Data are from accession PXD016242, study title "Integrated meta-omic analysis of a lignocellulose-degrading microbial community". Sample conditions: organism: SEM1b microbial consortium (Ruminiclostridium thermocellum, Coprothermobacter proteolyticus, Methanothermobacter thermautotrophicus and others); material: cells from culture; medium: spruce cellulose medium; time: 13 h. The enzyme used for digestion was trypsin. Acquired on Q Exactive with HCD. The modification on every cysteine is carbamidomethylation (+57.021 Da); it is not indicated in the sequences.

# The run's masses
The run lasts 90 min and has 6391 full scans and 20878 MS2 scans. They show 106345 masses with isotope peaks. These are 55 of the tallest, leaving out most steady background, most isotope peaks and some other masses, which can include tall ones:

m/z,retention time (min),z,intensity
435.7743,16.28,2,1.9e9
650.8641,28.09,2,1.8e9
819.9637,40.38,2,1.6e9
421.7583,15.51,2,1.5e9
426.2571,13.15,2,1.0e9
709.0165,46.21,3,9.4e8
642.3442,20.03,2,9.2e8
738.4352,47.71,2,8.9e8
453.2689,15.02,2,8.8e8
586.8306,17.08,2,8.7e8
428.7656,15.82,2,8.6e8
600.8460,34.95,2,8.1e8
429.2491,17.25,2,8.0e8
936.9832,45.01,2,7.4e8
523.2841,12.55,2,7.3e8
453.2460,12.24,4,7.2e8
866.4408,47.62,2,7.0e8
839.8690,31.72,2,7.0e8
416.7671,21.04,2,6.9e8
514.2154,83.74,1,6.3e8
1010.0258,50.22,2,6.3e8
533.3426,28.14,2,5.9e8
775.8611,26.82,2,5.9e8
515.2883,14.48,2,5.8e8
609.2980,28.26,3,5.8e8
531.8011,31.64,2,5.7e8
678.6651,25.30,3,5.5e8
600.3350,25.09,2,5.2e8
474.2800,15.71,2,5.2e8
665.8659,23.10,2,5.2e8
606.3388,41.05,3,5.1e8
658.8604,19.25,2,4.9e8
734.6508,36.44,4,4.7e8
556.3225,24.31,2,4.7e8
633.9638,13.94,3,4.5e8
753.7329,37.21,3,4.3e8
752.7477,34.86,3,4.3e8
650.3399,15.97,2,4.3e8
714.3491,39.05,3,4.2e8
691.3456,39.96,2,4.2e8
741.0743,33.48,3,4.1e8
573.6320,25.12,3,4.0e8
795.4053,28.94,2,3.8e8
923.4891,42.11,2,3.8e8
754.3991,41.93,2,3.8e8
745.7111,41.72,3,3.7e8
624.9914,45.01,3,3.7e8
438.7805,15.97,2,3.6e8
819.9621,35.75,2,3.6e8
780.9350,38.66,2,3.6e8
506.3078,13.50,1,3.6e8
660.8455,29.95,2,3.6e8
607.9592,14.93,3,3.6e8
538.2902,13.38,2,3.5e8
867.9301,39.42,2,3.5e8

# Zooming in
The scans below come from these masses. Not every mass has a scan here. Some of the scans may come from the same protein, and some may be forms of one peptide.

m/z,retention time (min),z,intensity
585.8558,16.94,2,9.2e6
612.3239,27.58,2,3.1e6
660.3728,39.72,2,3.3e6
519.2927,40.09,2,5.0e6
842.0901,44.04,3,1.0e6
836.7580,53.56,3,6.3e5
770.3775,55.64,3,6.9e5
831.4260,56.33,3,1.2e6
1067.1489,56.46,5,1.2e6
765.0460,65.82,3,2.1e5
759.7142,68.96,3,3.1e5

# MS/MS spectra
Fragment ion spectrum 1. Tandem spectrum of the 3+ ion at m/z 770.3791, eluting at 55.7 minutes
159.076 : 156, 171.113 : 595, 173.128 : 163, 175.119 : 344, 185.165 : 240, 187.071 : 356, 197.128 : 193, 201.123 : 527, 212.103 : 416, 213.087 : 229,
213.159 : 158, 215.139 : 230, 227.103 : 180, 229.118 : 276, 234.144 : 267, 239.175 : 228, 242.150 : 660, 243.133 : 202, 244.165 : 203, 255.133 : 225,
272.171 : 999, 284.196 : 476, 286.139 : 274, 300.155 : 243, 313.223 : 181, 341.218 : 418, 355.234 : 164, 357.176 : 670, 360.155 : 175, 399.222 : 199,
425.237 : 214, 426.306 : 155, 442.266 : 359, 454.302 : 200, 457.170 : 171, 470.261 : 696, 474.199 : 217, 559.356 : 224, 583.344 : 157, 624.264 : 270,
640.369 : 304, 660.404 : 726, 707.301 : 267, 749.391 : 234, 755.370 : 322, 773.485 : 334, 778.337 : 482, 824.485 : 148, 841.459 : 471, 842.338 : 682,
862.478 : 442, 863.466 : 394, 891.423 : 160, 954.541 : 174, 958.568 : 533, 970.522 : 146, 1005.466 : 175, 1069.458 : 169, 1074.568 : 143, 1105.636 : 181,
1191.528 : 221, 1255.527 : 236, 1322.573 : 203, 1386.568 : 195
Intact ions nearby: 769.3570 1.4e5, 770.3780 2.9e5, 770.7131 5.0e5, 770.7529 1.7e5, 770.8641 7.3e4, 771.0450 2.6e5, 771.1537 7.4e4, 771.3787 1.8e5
Fragment annotation:
| m/z | ion |
|---|---|
| 234.144 | y2 +SK |
| 624.264 | y5 +NM(ox)E |
| 842.338 | y7 +AM(ox) |
| 1069.458 | y9 +NL |
| 1255.527 | y11 +GE |
| 1386.568 | y12 +M |
| 187.071 | b2 +AD |
| 300.155 | b3 +I |
| 357.176 | b4 +G |
| 470.261 | b5 +L |
| 583.344 | b6 +I |
| 640.369 | b7 +G |
| 824.485 | b9 +LA |
| 707.301 | y6-64 |
| 778.337 | y7-64 |
| 891.423 | y8-64 |
| 1005.466 | y9-64 |
| 1191.528 | y11-64 |
| 1322.573 | y12-64 |
| 159.076 | a2 |
| 442.266 | a5 |
| 242.150 | internal GLA |
| 284.196 | internal IGL |
| 286.139 | internal DIG |
| 341.218 | internal GLIG |
| 355.234 | internal IGLA |
| 399.222 | internal DIGL |
Candidate peptides: {"ADIGLIGLAVMGENLAM(ox)NM(ox)ESK": 0.99}
Protein: 6-phosphogluconate dehydrogenase, decarboxylating (gnd, L7VV64, Thermoclostridium stercorarium)

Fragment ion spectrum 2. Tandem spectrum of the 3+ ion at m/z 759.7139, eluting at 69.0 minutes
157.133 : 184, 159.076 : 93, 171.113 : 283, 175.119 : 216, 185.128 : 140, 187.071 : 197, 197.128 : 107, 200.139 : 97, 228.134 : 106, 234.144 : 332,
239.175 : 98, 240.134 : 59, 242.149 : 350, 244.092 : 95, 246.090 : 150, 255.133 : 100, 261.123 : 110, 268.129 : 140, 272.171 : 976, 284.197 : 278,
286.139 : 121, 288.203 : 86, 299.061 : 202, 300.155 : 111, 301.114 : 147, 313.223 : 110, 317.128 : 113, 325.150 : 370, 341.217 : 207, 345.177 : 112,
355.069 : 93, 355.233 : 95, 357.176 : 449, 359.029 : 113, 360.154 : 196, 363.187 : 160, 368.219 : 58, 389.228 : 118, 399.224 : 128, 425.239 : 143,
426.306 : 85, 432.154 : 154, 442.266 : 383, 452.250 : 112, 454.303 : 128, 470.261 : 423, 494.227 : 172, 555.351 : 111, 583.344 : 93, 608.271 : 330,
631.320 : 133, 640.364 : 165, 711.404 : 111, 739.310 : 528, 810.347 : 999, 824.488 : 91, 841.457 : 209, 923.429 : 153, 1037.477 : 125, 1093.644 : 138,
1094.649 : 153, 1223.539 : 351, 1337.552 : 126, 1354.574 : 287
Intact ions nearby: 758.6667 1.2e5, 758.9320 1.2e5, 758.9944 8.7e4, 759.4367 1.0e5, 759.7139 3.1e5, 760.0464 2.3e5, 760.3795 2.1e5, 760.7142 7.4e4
Relative to scan 1, the neutral mass is about 32.00 Da lighter. Recurring here: that scan's b2, b3, b4, b5, b6, b7, b9 and y2. Moved by the same mass: that scan's y7 to 810.347, y9 to 1037.477, y11 to 1223.539, y12 to 1354.574.
Fragment annotation:
| m/z | ion |
|---|---|
| 234.144 | y2 +SK |
| 363.187 | y3 +E |
| 494.227 | y4 +M |
| 608.271 | y5 +N |
| 739.310 | y6 +M |
| 810.347 | y7 +A |
| 923.429 | y8 +L |
| 1037.477 | y9 +N |
| 1223.539 | y11 +GE |
| 1354.574 | y12 +M |
| 187.071 | b2 +AD |
| 300.155 | b3 +I |
| 357.176 | b4 +G |
| 470.261 | b5 +L |
| 583.344 | b6 +I |
| 640.364 | b7 +G |
| 824.488 | b9 +LA |
| 345.177 | y3-18 |
| 1337.552 | y12-17 |
| 452.250 | b5-18 |
| 159.076 | a2 |
| 442.266 | a5 |
| 555.351 | a6 |
| 157.133 | internal LA-28 |
| 171.113 | internal IG |
| 185.128 | internal LA |
| 200.139 | internal NL-28 |
| 228.134 | internal NL |
| 242.149 | internal GLA |
| 244.092 | internal EN |
| 246.090 | internal MN |
| 284.197 | internal IGL |
| 286.139 | internal DIG |
| 301.114 | internal GEN |
| 317.128 | internal AMN |
| 341.217 | internal GLIG |
| 355.233 | internal IGLA |
| 399.224 | internal DIGL |
| 432.154 | internal MGEN |
Candidate peptides: {"ADIGLIGLAVMGENLAMNMESK": 0.99}
Protein: 6-phosphogluconate dehydrogenase, decarboxylating (gnd, L7VV64, Thermoclostridium stercorarium)

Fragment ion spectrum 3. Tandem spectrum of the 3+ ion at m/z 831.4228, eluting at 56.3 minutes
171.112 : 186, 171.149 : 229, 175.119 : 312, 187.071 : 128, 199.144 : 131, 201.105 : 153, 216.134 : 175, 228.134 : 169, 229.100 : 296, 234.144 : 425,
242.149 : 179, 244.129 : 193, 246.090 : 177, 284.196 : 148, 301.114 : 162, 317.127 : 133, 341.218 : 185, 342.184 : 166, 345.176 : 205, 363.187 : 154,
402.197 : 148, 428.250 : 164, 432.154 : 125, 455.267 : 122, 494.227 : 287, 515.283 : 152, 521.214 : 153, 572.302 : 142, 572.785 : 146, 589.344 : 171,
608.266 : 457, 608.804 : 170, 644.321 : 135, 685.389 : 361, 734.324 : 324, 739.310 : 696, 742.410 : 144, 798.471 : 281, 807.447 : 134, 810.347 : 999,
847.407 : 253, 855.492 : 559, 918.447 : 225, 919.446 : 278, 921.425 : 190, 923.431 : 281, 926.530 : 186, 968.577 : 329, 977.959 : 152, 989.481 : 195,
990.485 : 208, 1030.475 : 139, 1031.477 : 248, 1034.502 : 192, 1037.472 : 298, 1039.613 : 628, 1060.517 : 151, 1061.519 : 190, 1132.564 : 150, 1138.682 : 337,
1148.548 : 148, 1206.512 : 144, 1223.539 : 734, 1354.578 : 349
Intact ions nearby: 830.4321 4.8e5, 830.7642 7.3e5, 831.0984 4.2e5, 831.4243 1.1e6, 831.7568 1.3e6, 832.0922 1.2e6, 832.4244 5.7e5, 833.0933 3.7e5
Compared with scan 2, the neutral mass is about 215.13 Da heavier. Recurring here: that scan's y4, y5, y6, y7, y8, y9, y11 and y12. Moved by the same mass: that scan's b2 to 402.197 (b4 here), b3 to 515.283 (b5 here), b4 to 572.302 (b6 here), b5 to 685.389 (b7 here), b6 to 798.471 (b8 here).
Fragment annotation:
| m/z | ion |
|---|---|
| 234.144 | y2 +SK |
| 363.187 | y3 +E |
| 494.227 | y4 +M |
| 608.266 | y5 +N |
| 739.310 | y6 +M |
| 810.347 | y7 +A |
| 923.431 | y8 +L |
| 1037.472 | y9 +N |
| 1223.539 | y11 +GE |
| 1354.578 | y12 +M |
| 216.134 | b2 +SK |
| 402.197 | b4 +AD |
| 515.283 | b5 +I |
| 572.302 | b6 +G |
| 685.389 | b7 +L |
| 798.471 | b8 +I |
| 855.492 | b9 +G |
| 428.250 | b9^2+ |
| 968.577 | b10 +L |
| 1039.613 | b11 +A |
| 1138.682 | b12 +V |
| 345.176 | y3-18 |
| 1206.512 | y11-17 |
| 171.112 | internal IG |
| 187.071 | internal AD |
| 228.134 | internal NL |
| 242.149 | internal GLA |
| 246.090 | internal MN |
| 284.196 | internal IGL |
| 301.114 | internal GEN |
| 317.127 | internal AMN |
| 341.218 | internal GLIG |
| 432.154 | internal MGEN |
Candidate peptides: {"SKADIGLIGLAVMGENLAMNMESK": 0.99}
Protein: 6-phosphogluconate dehydrogenase, decarboxylating (gnd, L7VV64, Thermoclostridium stercorarium)

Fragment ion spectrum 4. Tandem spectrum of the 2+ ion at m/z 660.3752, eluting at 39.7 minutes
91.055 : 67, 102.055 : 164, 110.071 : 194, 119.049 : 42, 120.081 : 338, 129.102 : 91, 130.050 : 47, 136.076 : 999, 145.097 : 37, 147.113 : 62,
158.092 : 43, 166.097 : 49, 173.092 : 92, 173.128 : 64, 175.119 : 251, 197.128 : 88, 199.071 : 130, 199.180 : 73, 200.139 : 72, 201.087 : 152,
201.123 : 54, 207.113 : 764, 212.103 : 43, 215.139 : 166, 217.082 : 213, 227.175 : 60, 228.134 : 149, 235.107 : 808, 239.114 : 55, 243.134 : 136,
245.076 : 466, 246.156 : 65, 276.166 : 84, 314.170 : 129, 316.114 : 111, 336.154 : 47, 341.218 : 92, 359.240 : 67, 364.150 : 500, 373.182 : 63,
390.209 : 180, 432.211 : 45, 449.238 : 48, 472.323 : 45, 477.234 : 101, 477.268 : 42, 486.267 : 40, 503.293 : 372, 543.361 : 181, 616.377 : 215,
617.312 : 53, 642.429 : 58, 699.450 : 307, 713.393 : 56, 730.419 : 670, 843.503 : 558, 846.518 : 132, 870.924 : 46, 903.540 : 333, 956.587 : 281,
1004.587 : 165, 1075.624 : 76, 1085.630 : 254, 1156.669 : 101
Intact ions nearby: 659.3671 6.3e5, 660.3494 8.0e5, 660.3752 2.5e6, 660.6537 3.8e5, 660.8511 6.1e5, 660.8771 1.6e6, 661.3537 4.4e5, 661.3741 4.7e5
Fragment annotation:
| m/z | ion |
|---|---|
| 175.119 | y1 +R |
| 276.166 | y2 +T |
| 390.209 | y3 +N |
| 503.293 | y4 +L |
| 616.377 | y5 +I |
| 730.419 | y6 +N |
| 843.503 | y7 +L |
| 956.587 | y8 +L |
| 1085.630 | y9 +E |
| 1156.669 | y10 +A |
| 235.107 | b2 +YA |
| 364.150 | b3 +E |
| 477.234 | b4 +L |
| 158.092 | y1-17 |
| 373.182 | y3-17 |
| 486.267 | y4-17 |
| 713.393 | y6-17 |
| 207.113 | a2 |
| 336.154 | a3 |
| 449.238 | a4 |
| 173.092 | internal AE-28 |
| 199.180 | internal LL-28 |
| 200.139 | internal LN-28 |
| 201.087 | internal AE |
| 215.139 | internal EL-28 |
| 227.175 | internal LL |
| 228.134 | internal LN |
| 243.134 | internal EL |
| 314.170 | internal AEL |
| 341.218 | internal LLN |
| 102.055 | imm. E |
| 136.076 | imm. Y |
Candidate peptides: {"YAELLNILNTR": 0.90}
Protein: AAA ATPase (Cthe_2418, A3DI41, Acetivibrio thermocellus)

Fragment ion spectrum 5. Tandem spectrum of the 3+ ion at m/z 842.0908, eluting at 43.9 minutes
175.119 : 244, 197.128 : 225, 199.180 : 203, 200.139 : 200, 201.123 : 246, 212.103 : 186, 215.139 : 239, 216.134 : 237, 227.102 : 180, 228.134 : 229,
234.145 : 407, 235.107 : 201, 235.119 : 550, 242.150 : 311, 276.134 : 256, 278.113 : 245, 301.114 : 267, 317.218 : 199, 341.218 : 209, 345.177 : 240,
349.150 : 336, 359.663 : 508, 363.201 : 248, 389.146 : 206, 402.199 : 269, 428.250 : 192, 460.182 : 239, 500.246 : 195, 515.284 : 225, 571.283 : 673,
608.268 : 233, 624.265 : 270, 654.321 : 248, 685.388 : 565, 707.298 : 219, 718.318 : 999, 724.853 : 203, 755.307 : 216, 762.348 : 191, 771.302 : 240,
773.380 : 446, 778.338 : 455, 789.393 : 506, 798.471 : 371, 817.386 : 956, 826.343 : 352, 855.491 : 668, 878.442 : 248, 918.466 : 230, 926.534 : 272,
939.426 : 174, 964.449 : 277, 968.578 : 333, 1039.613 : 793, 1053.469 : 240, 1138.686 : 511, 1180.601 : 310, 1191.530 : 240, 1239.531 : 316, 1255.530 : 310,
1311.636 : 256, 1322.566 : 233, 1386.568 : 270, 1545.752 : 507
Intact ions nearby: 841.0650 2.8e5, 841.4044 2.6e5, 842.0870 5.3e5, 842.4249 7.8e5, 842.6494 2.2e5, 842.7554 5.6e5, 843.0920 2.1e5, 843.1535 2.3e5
Compared with scan 3, this peptide measures about 32.00 Da heavier. Recurring here: that scan's b8, b9, b9^2+, b10, b11, b12, y2 and y5. Moved by the same mass: that scan's y12 to 1386.568.
Fragment annotation:
| m/z | ion |
|---|---|
| 234.145 | y2 +SK |
| 608.268 | y5 +NME |
| 755.307 | y6 +M(ox) |
| 826.343 | y7 +A |
| 939.426 | y8 +L |
| 1053.469 | y9 +N |
| 1239.531 | y11 +GE |
| 1386.568 | y12 +M(ox) |
| 216.134 | b2 +SK |
| 402.199 | b4 +AD |
| 515.284 | b5 +I |
| 685.388 | b7 +GL |
| 798.471 | b8 +I |
| 855.491 | b9 +G |
| 428.250 | b9^2+ |
| 968.578 | b10 +L |
| 1039.613 | b11 +A |
| 1138.686 | b12 +V |
| 345.177 | y3-18 |
| 762.348 | y7-64 |
| 1322.566 | y12-64 |
| 242.150 | internal GLA |
| 301.114 | internal GEN |
| 341.218 | internal GLIG |
Candidate peptides: {"SKADIGLIGLAVM(ox)GENLAM(ox)NMESK": 0.50, "SKADIGLIGLAVM(ox)GENLAMNM(ox)ESK": 0.50}
Protein: 6-phosphogluconate dehydrogenase, decarboxylating (gnd, L7VV64, Thermoclostridium stercorarium)

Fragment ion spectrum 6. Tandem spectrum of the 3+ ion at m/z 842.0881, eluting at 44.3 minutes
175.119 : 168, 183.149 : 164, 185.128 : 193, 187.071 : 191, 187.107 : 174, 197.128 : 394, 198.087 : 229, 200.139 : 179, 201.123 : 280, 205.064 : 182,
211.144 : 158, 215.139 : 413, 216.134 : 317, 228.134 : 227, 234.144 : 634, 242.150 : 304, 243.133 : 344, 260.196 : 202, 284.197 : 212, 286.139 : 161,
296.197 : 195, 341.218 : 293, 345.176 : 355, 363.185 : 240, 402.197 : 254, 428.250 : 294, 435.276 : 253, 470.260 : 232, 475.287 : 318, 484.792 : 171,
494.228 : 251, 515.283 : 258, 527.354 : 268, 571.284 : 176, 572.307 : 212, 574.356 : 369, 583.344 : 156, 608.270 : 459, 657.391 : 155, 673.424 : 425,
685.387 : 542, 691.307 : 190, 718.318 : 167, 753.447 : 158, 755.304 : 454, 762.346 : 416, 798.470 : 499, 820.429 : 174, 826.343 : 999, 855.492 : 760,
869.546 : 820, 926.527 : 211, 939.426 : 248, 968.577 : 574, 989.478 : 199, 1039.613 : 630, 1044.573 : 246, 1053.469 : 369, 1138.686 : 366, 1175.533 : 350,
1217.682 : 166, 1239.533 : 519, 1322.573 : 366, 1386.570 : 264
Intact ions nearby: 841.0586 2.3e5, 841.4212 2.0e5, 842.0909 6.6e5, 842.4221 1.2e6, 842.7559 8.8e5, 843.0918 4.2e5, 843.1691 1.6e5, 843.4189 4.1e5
Compared with scan 3, the neutral mass is about 32.00 Da heavier. Recurring here: that scan's b9^2+, b10, b11, b12, y2, y3, y4 and y5. Moved by the same mass: that scan's y12 to 1386.570.
Fragment annotation:
| m/z | ion |
|---|---|
| 234.144 | y2 +SK |
| 363.185 | y3 +E |
| 494.228 | y4 +M |
| 608.270 | y5 +N |
| 755.304 | y6 +M(ox) |
| 826.343 | y7 +A |
| 939.426 | y8 +L |
| 1053.469 | y9 +N |
| 1239.533 | y11 +GE |
| 1386.570 | y12 +M(ox) |
| 216.134 | b2 +SK |
| 402.197 | b4 +AD |
| 515.283 | b5 +I |
| 572.307 | b6 +G |
| 685.387 | b7 +L |
| 798.470 | b8 +I |
| 855.492 | b9 +G |
| 428.250 | b9^2+ |
| 968.577 | b10 +L |
| 484.792 | b10^2+ |
| 1039.613 | b11 +A |
| 1138.686 | b12 +V |
| 345.176 | y3-18 |
| 691.307 | y6-64 |
| 762.346 | y7-64 |
| 989.478 | y9-64 |
| 1175.533 | y11-64 |
| 1322.573 | y12-64 |
| 657.391 | a7 |
| 185.128 | internal LA |
| 187.071 | internal AD |
| 200.139 | internal KA |
| 205.064 | internal M(ox)G |
| 228.134 | internal NL |
| 242.150 | internal GLA |
| 284.197 | internal IGL |
| 286.139 | internal DIG |
| 341.218 | internal GLIG |
Candidate peptides: {"SKADIGLIGLAVM(ox)GENLAM(ox)NMESK": 0.99}
Protein: 6-phosphogluconate dehydrogenase, decarboxylating (gnd, L7VV64, Thermoclostridium stercorarium)

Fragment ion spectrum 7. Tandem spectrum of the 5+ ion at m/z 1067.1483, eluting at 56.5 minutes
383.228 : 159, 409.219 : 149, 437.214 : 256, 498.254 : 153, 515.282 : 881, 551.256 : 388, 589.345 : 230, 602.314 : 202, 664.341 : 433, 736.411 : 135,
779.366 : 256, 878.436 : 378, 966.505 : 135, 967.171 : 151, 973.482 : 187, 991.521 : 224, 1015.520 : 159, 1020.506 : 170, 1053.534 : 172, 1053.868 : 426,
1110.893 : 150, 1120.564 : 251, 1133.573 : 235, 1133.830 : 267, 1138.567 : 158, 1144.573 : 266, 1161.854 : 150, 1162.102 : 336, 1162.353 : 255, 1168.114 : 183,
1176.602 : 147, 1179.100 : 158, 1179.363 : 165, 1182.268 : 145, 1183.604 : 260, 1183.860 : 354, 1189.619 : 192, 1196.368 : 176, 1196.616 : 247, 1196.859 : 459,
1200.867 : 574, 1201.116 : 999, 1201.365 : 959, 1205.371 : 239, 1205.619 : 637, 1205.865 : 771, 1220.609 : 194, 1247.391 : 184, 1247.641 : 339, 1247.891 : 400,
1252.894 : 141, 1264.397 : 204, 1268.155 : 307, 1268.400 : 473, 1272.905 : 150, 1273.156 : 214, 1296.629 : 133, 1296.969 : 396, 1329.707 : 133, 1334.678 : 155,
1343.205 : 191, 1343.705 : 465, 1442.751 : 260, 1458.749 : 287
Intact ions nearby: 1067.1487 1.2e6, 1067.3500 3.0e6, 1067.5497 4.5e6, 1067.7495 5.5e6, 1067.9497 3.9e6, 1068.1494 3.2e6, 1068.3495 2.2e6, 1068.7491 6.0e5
Fragment annotation: none made
Candidate peptides: no confident match

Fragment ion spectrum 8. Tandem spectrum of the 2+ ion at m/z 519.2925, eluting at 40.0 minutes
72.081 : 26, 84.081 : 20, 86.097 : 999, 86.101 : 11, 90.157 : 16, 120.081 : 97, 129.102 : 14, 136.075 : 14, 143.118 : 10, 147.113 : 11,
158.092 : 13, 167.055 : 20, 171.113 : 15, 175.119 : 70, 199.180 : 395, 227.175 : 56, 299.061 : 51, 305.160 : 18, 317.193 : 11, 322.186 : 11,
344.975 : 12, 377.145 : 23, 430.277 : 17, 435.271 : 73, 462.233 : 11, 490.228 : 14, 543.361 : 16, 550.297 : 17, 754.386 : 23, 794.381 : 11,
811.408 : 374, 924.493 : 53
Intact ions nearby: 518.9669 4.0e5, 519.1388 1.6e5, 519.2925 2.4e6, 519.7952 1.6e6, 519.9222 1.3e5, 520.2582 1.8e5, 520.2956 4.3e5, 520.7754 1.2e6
Fragment annotation:
| m/z | ion |
|---|---|
| 175.119 | y1 +R |
| 322.186 | y2 +F |
| 435.271 | y3 +L |
| 550.297 | y4 +D |
| 754.386 | y6 +GF |
| 811.408 | y7 +G |
| 924.493 | y8 +I |
| 227.175 | b2 +II |
| 158.092 | y1-17 |
| 305.160 | y2-17 |
| 794.381 | y7-17 |
| 199.180 | a2 |
| 143.118 | internal IG-28 |
| 171.113 | internal IG |
| 377.145 | internal GGFD |
| 86.097 | imm. L/I |
| 120.081 | imm. F |
Candidate peptides: {"IIGGFDLFR": 0.99}
Protein: AAA ATPase (Cthe_2418, A3DI41, Acetivibrio thermocellus)

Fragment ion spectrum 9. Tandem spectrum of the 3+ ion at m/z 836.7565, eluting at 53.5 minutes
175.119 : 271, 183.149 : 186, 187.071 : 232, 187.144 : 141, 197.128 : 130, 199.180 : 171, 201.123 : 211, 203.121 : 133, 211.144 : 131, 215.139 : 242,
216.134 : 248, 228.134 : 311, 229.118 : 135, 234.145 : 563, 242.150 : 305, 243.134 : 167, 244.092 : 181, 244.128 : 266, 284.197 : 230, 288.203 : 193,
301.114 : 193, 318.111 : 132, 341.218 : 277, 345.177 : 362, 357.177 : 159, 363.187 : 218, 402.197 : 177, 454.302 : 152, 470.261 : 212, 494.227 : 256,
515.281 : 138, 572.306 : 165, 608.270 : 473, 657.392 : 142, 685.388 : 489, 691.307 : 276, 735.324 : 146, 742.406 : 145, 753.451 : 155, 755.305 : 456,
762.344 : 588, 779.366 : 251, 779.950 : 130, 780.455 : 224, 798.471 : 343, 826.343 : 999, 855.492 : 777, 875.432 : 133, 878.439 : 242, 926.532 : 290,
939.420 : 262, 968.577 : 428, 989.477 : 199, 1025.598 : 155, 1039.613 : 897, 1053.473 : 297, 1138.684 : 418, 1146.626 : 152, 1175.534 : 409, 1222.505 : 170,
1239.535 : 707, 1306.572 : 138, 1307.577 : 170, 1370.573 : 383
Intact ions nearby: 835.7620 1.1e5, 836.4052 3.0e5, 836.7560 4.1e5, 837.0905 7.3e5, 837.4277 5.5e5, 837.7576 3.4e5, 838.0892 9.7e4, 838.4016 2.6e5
Relative to scan 6, the neutral mass is about 15.99 Da lighter. Shared peaks include scan 6's y3, y4, y5, y6, y7, y8, y9 and y11. Moved by the same mass: that scan's y12 to 1370.573.
Fragment annotation:
| m/z | ion |
|---|---|
| 234.145 | y2 +SK |
| 363.187 | y3 +E |
| 494.227 | y4 +M |
| 608.270 | y5 +N |
| 755.305 | y6 +M(ox) |
| 826.343 | y7 +A |
| 939.420 | y8 +L |
| 1053.473 | y9 +N |
| 1239.535 | y11 +GE |
| 1370.573 | y12 +M |
| 735.324 | y13^2+ +V |
| 216.134 | b2 +SK |
| 402.197 | b4 +AD |
| 515.281 | b5 +I |
| 572.306 | b6 +G |
| 685.388 | b7 +L |
| 798.471 | b8 +I |
| 855.492 | b9 +G |
| 968.577 | b10 +L |
| 1039.613 | b11 +A |
| 1138.684 | b12 +V |
| 345.177 | y3-18 |
| 691.307 | y6-64 |
| 762.344 | y7-64 |
| 875.432 | y8-64 |
| 989.477 | y9-64 |
| 1175.534 | y11-64 |
| 1222.505 | y11-17 |
| 1306.572 | y12-64 |
| 780.455 | b8-18 |
| 657.392 | a7 |
| 187.071 | internal AD |
| 201.123 | internal DI-28 |
| 228.134 | internal NL |
| 229.118 | internal DI |
| 242.150 | internal GLA |
| 244.092 | internal EN |
| 284.197 | internal IGL |
| 301.114 | internal GEN |
| 318.111 | internal MGE |
| 341.218 | internal GLIG |
| 357.177 | internal ENL |
| 1307.577 | y12-64 iso1 |
Candidate peptides: {"SKADIGLIGLAVMGENLAM(ox)NMESK": 0.99}
Protein: 6-phosphogluconate dehydrogenase, decarboxylating (gnd, L7VV64, Thermoclostridium stercorarium)

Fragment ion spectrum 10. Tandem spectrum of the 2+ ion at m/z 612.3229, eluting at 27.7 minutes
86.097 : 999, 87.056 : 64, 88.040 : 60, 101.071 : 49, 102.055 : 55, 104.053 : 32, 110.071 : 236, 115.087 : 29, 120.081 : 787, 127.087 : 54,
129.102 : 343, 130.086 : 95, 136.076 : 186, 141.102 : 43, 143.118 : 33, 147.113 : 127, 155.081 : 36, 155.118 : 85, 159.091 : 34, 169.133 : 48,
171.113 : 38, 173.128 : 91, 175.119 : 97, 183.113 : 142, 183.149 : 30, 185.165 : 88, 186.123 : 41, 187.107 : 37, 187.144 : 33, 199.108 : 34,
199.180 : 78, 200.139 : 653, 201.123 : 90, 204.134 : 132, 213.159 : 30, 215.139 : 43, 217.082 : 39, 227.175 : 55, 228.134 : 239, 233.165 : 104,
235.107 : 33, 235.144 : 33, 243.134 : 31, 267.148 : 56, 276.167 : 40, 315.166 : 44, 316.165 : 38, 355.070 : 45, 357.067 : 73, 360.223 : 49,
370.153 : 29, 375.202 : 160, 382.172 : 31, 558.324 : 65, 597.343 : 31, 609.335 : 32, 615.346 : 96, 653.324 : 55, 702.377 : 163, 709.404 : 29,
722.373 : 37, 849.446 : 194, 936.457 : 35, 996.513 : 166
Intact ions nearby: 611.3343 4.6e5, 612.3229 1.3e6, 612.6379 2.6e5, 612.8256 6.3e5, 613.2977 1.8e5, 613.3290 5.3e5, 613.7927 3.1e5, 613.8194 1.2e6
Fragment annotation:
| m/z | ion |
|---|---|
| 147.113 | y1 +K |
| 204.134 | y2 +G |
| 360.223 | y4 +GV |
| 558.324 | y6 +PT |
| 615.346 | y7 +G |
| 702.377 | y8 +S |
| 849.446 | y9 +F |
| 996.513 | y10 +F |
| 228.134 | b2 +NL |
| 375.202 | b3 +F |
| 129.102 | y1-18 |
| 130.086 | y1-17 |
| 186.123 | y2-18 |
| 187.107 | y2-17 |
| 87.056 | a1 |
| 200.139 | a2 |
| 127.087 | internal GP-28 |
| 155.081 | internal GP |
| 171.113 | internal PT-28 |
| 199.108 | internal PT |
| 235.107 | internal FS |
| 315.166 | internal TGVG |
| 86.097 | imm. L/I |
| 120.081 | imm. F |
Candidate peptides: {"NLFFSGPTGVGK": 0.99}
Protein: AAA ATPase (Cthe_2418, A3DI41, Acetivibrio thermocellus)

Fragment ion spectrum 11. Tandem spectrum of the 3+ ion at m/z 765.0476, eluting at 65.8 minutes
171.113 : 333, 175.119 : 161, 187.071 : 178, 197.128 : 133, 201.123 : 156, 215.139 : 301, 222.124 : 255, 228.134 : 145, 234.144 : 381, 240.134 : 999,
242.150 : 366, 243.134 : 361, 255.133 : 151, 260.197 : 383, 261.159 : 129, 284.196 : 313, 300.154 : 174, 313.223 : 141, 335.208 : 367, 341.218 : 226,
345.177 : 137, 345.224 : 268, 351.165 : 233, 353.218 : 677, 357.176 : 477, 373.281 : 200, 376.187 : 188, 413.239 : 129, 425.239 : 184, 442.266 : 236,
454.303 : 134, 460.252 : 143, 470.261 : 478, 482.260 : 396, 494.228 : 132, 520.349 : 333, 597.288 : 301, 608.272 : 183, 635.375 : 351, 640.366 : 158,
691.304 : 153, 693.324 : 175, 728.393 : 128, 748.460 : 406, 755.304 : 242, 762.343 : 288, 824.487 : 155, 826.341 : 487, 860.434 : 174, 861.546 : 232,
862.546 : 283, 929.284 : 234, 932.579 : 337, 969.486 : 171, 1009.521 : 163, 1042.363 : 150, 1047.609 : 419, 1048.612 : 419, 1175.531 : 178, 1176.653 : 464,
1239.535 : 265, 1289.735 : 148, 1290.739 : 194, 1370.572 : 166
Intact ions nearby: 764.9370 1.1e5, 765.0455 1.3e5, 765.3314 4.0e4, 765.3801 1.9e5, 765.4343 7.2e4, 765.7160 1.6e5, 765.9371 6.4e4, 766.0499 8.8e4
Against scan 1, the neutral mass is about 15.99 Da lighter. Shared peaks include that scan's b2, b3, b4, b5, b7, b9 and y2. Shifted by that mass: that scan's y5 to 608.272, y7 to 826.341, y11 to 1239.535, y12 to 1370.572.
Fragment annotation:
| m/z | ion |
|---|---|
| 234.144 | y2 +SK |
| 494.228 | y4 +ME |
| 608.272 | y5 +N |
| 755.304 | y6 +M(ox) |
| 826.341 | y7 +A |
| 1239.535 | y11 |
| 1370.572 | y12 +M |
| 187.071 | b2 +AD |
| 300.154 | b3 +I |
| 357.176 | b4 +G |
| 470.261 | b5 +L |
| 640.366 | b7 +IG |
| 824.487 | b9 +LA |
| 345.177 | y3-18 |
| 691.304 | y6-64 |
| 762.343 | y7-64 |
| 1175.531 | y11-64 |
| 442.266 | a5 |
| 242.150 | internal GLA |
| 284.196 | internal IGL |
| 341.218 | internal GLIG |
Candidate peptides: {"ADIGLIGLAVMGENLAM(ox)NMESK": 0.99}
Protein: 6-phosphogluconate dehydrogenase, decarboxylating (gnd, L7VV64, Thermoclostridium stercorarium)

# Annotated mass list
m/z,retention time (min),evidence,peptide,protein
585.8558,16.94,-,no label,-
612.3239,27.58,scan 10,NLFFSGPTGVGK,AAA ATPase (A3DI41)
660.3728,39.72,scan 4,YAELLNILNTR,AAA ATPase (A3DI41)
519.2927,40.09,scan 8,IIGGFDLFR,AAA ATPase (A3DI41)
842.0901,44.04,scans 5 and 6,SKADIGLIGLAVM(ox)GENLAM(ox)NMESK,gnd
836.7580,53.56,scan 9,SKADIGLIGLAVMGENLAM(ox)NMESK,gnd
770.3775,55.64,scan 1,ADIGLIGLAVMGENLAM(ox)NM(ox)ESK,gnd
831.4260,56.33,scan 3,SKADIGLIGLAVMGENLAMNMESK,gnd
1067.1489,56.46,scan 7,no label,-
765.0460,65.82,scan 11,ADIGLIGLAVMGENLAM(ox)NMESK,gnd
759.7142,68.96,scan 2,ADIGLIGLAVMGENLAMNMESK,gnd

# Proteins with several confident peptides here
- Scans 1, 2, 3, 5, 6, 9 and 11: 2 peptides of 6-phosphogluconate dehydrogenase, decarboxylating (gnd, L7VV64, Thermoclostridium stercorarium). These scans cover residues 2-25 of its 483 residues.
- Scans 4, 8 and 10: 3 peptides of AAA ATPase (Cthe_2418, A3DI41, Acetivibrio thermocellus). These scans cover residues 192-203, 275-285 and 319-327 of its 347 residues.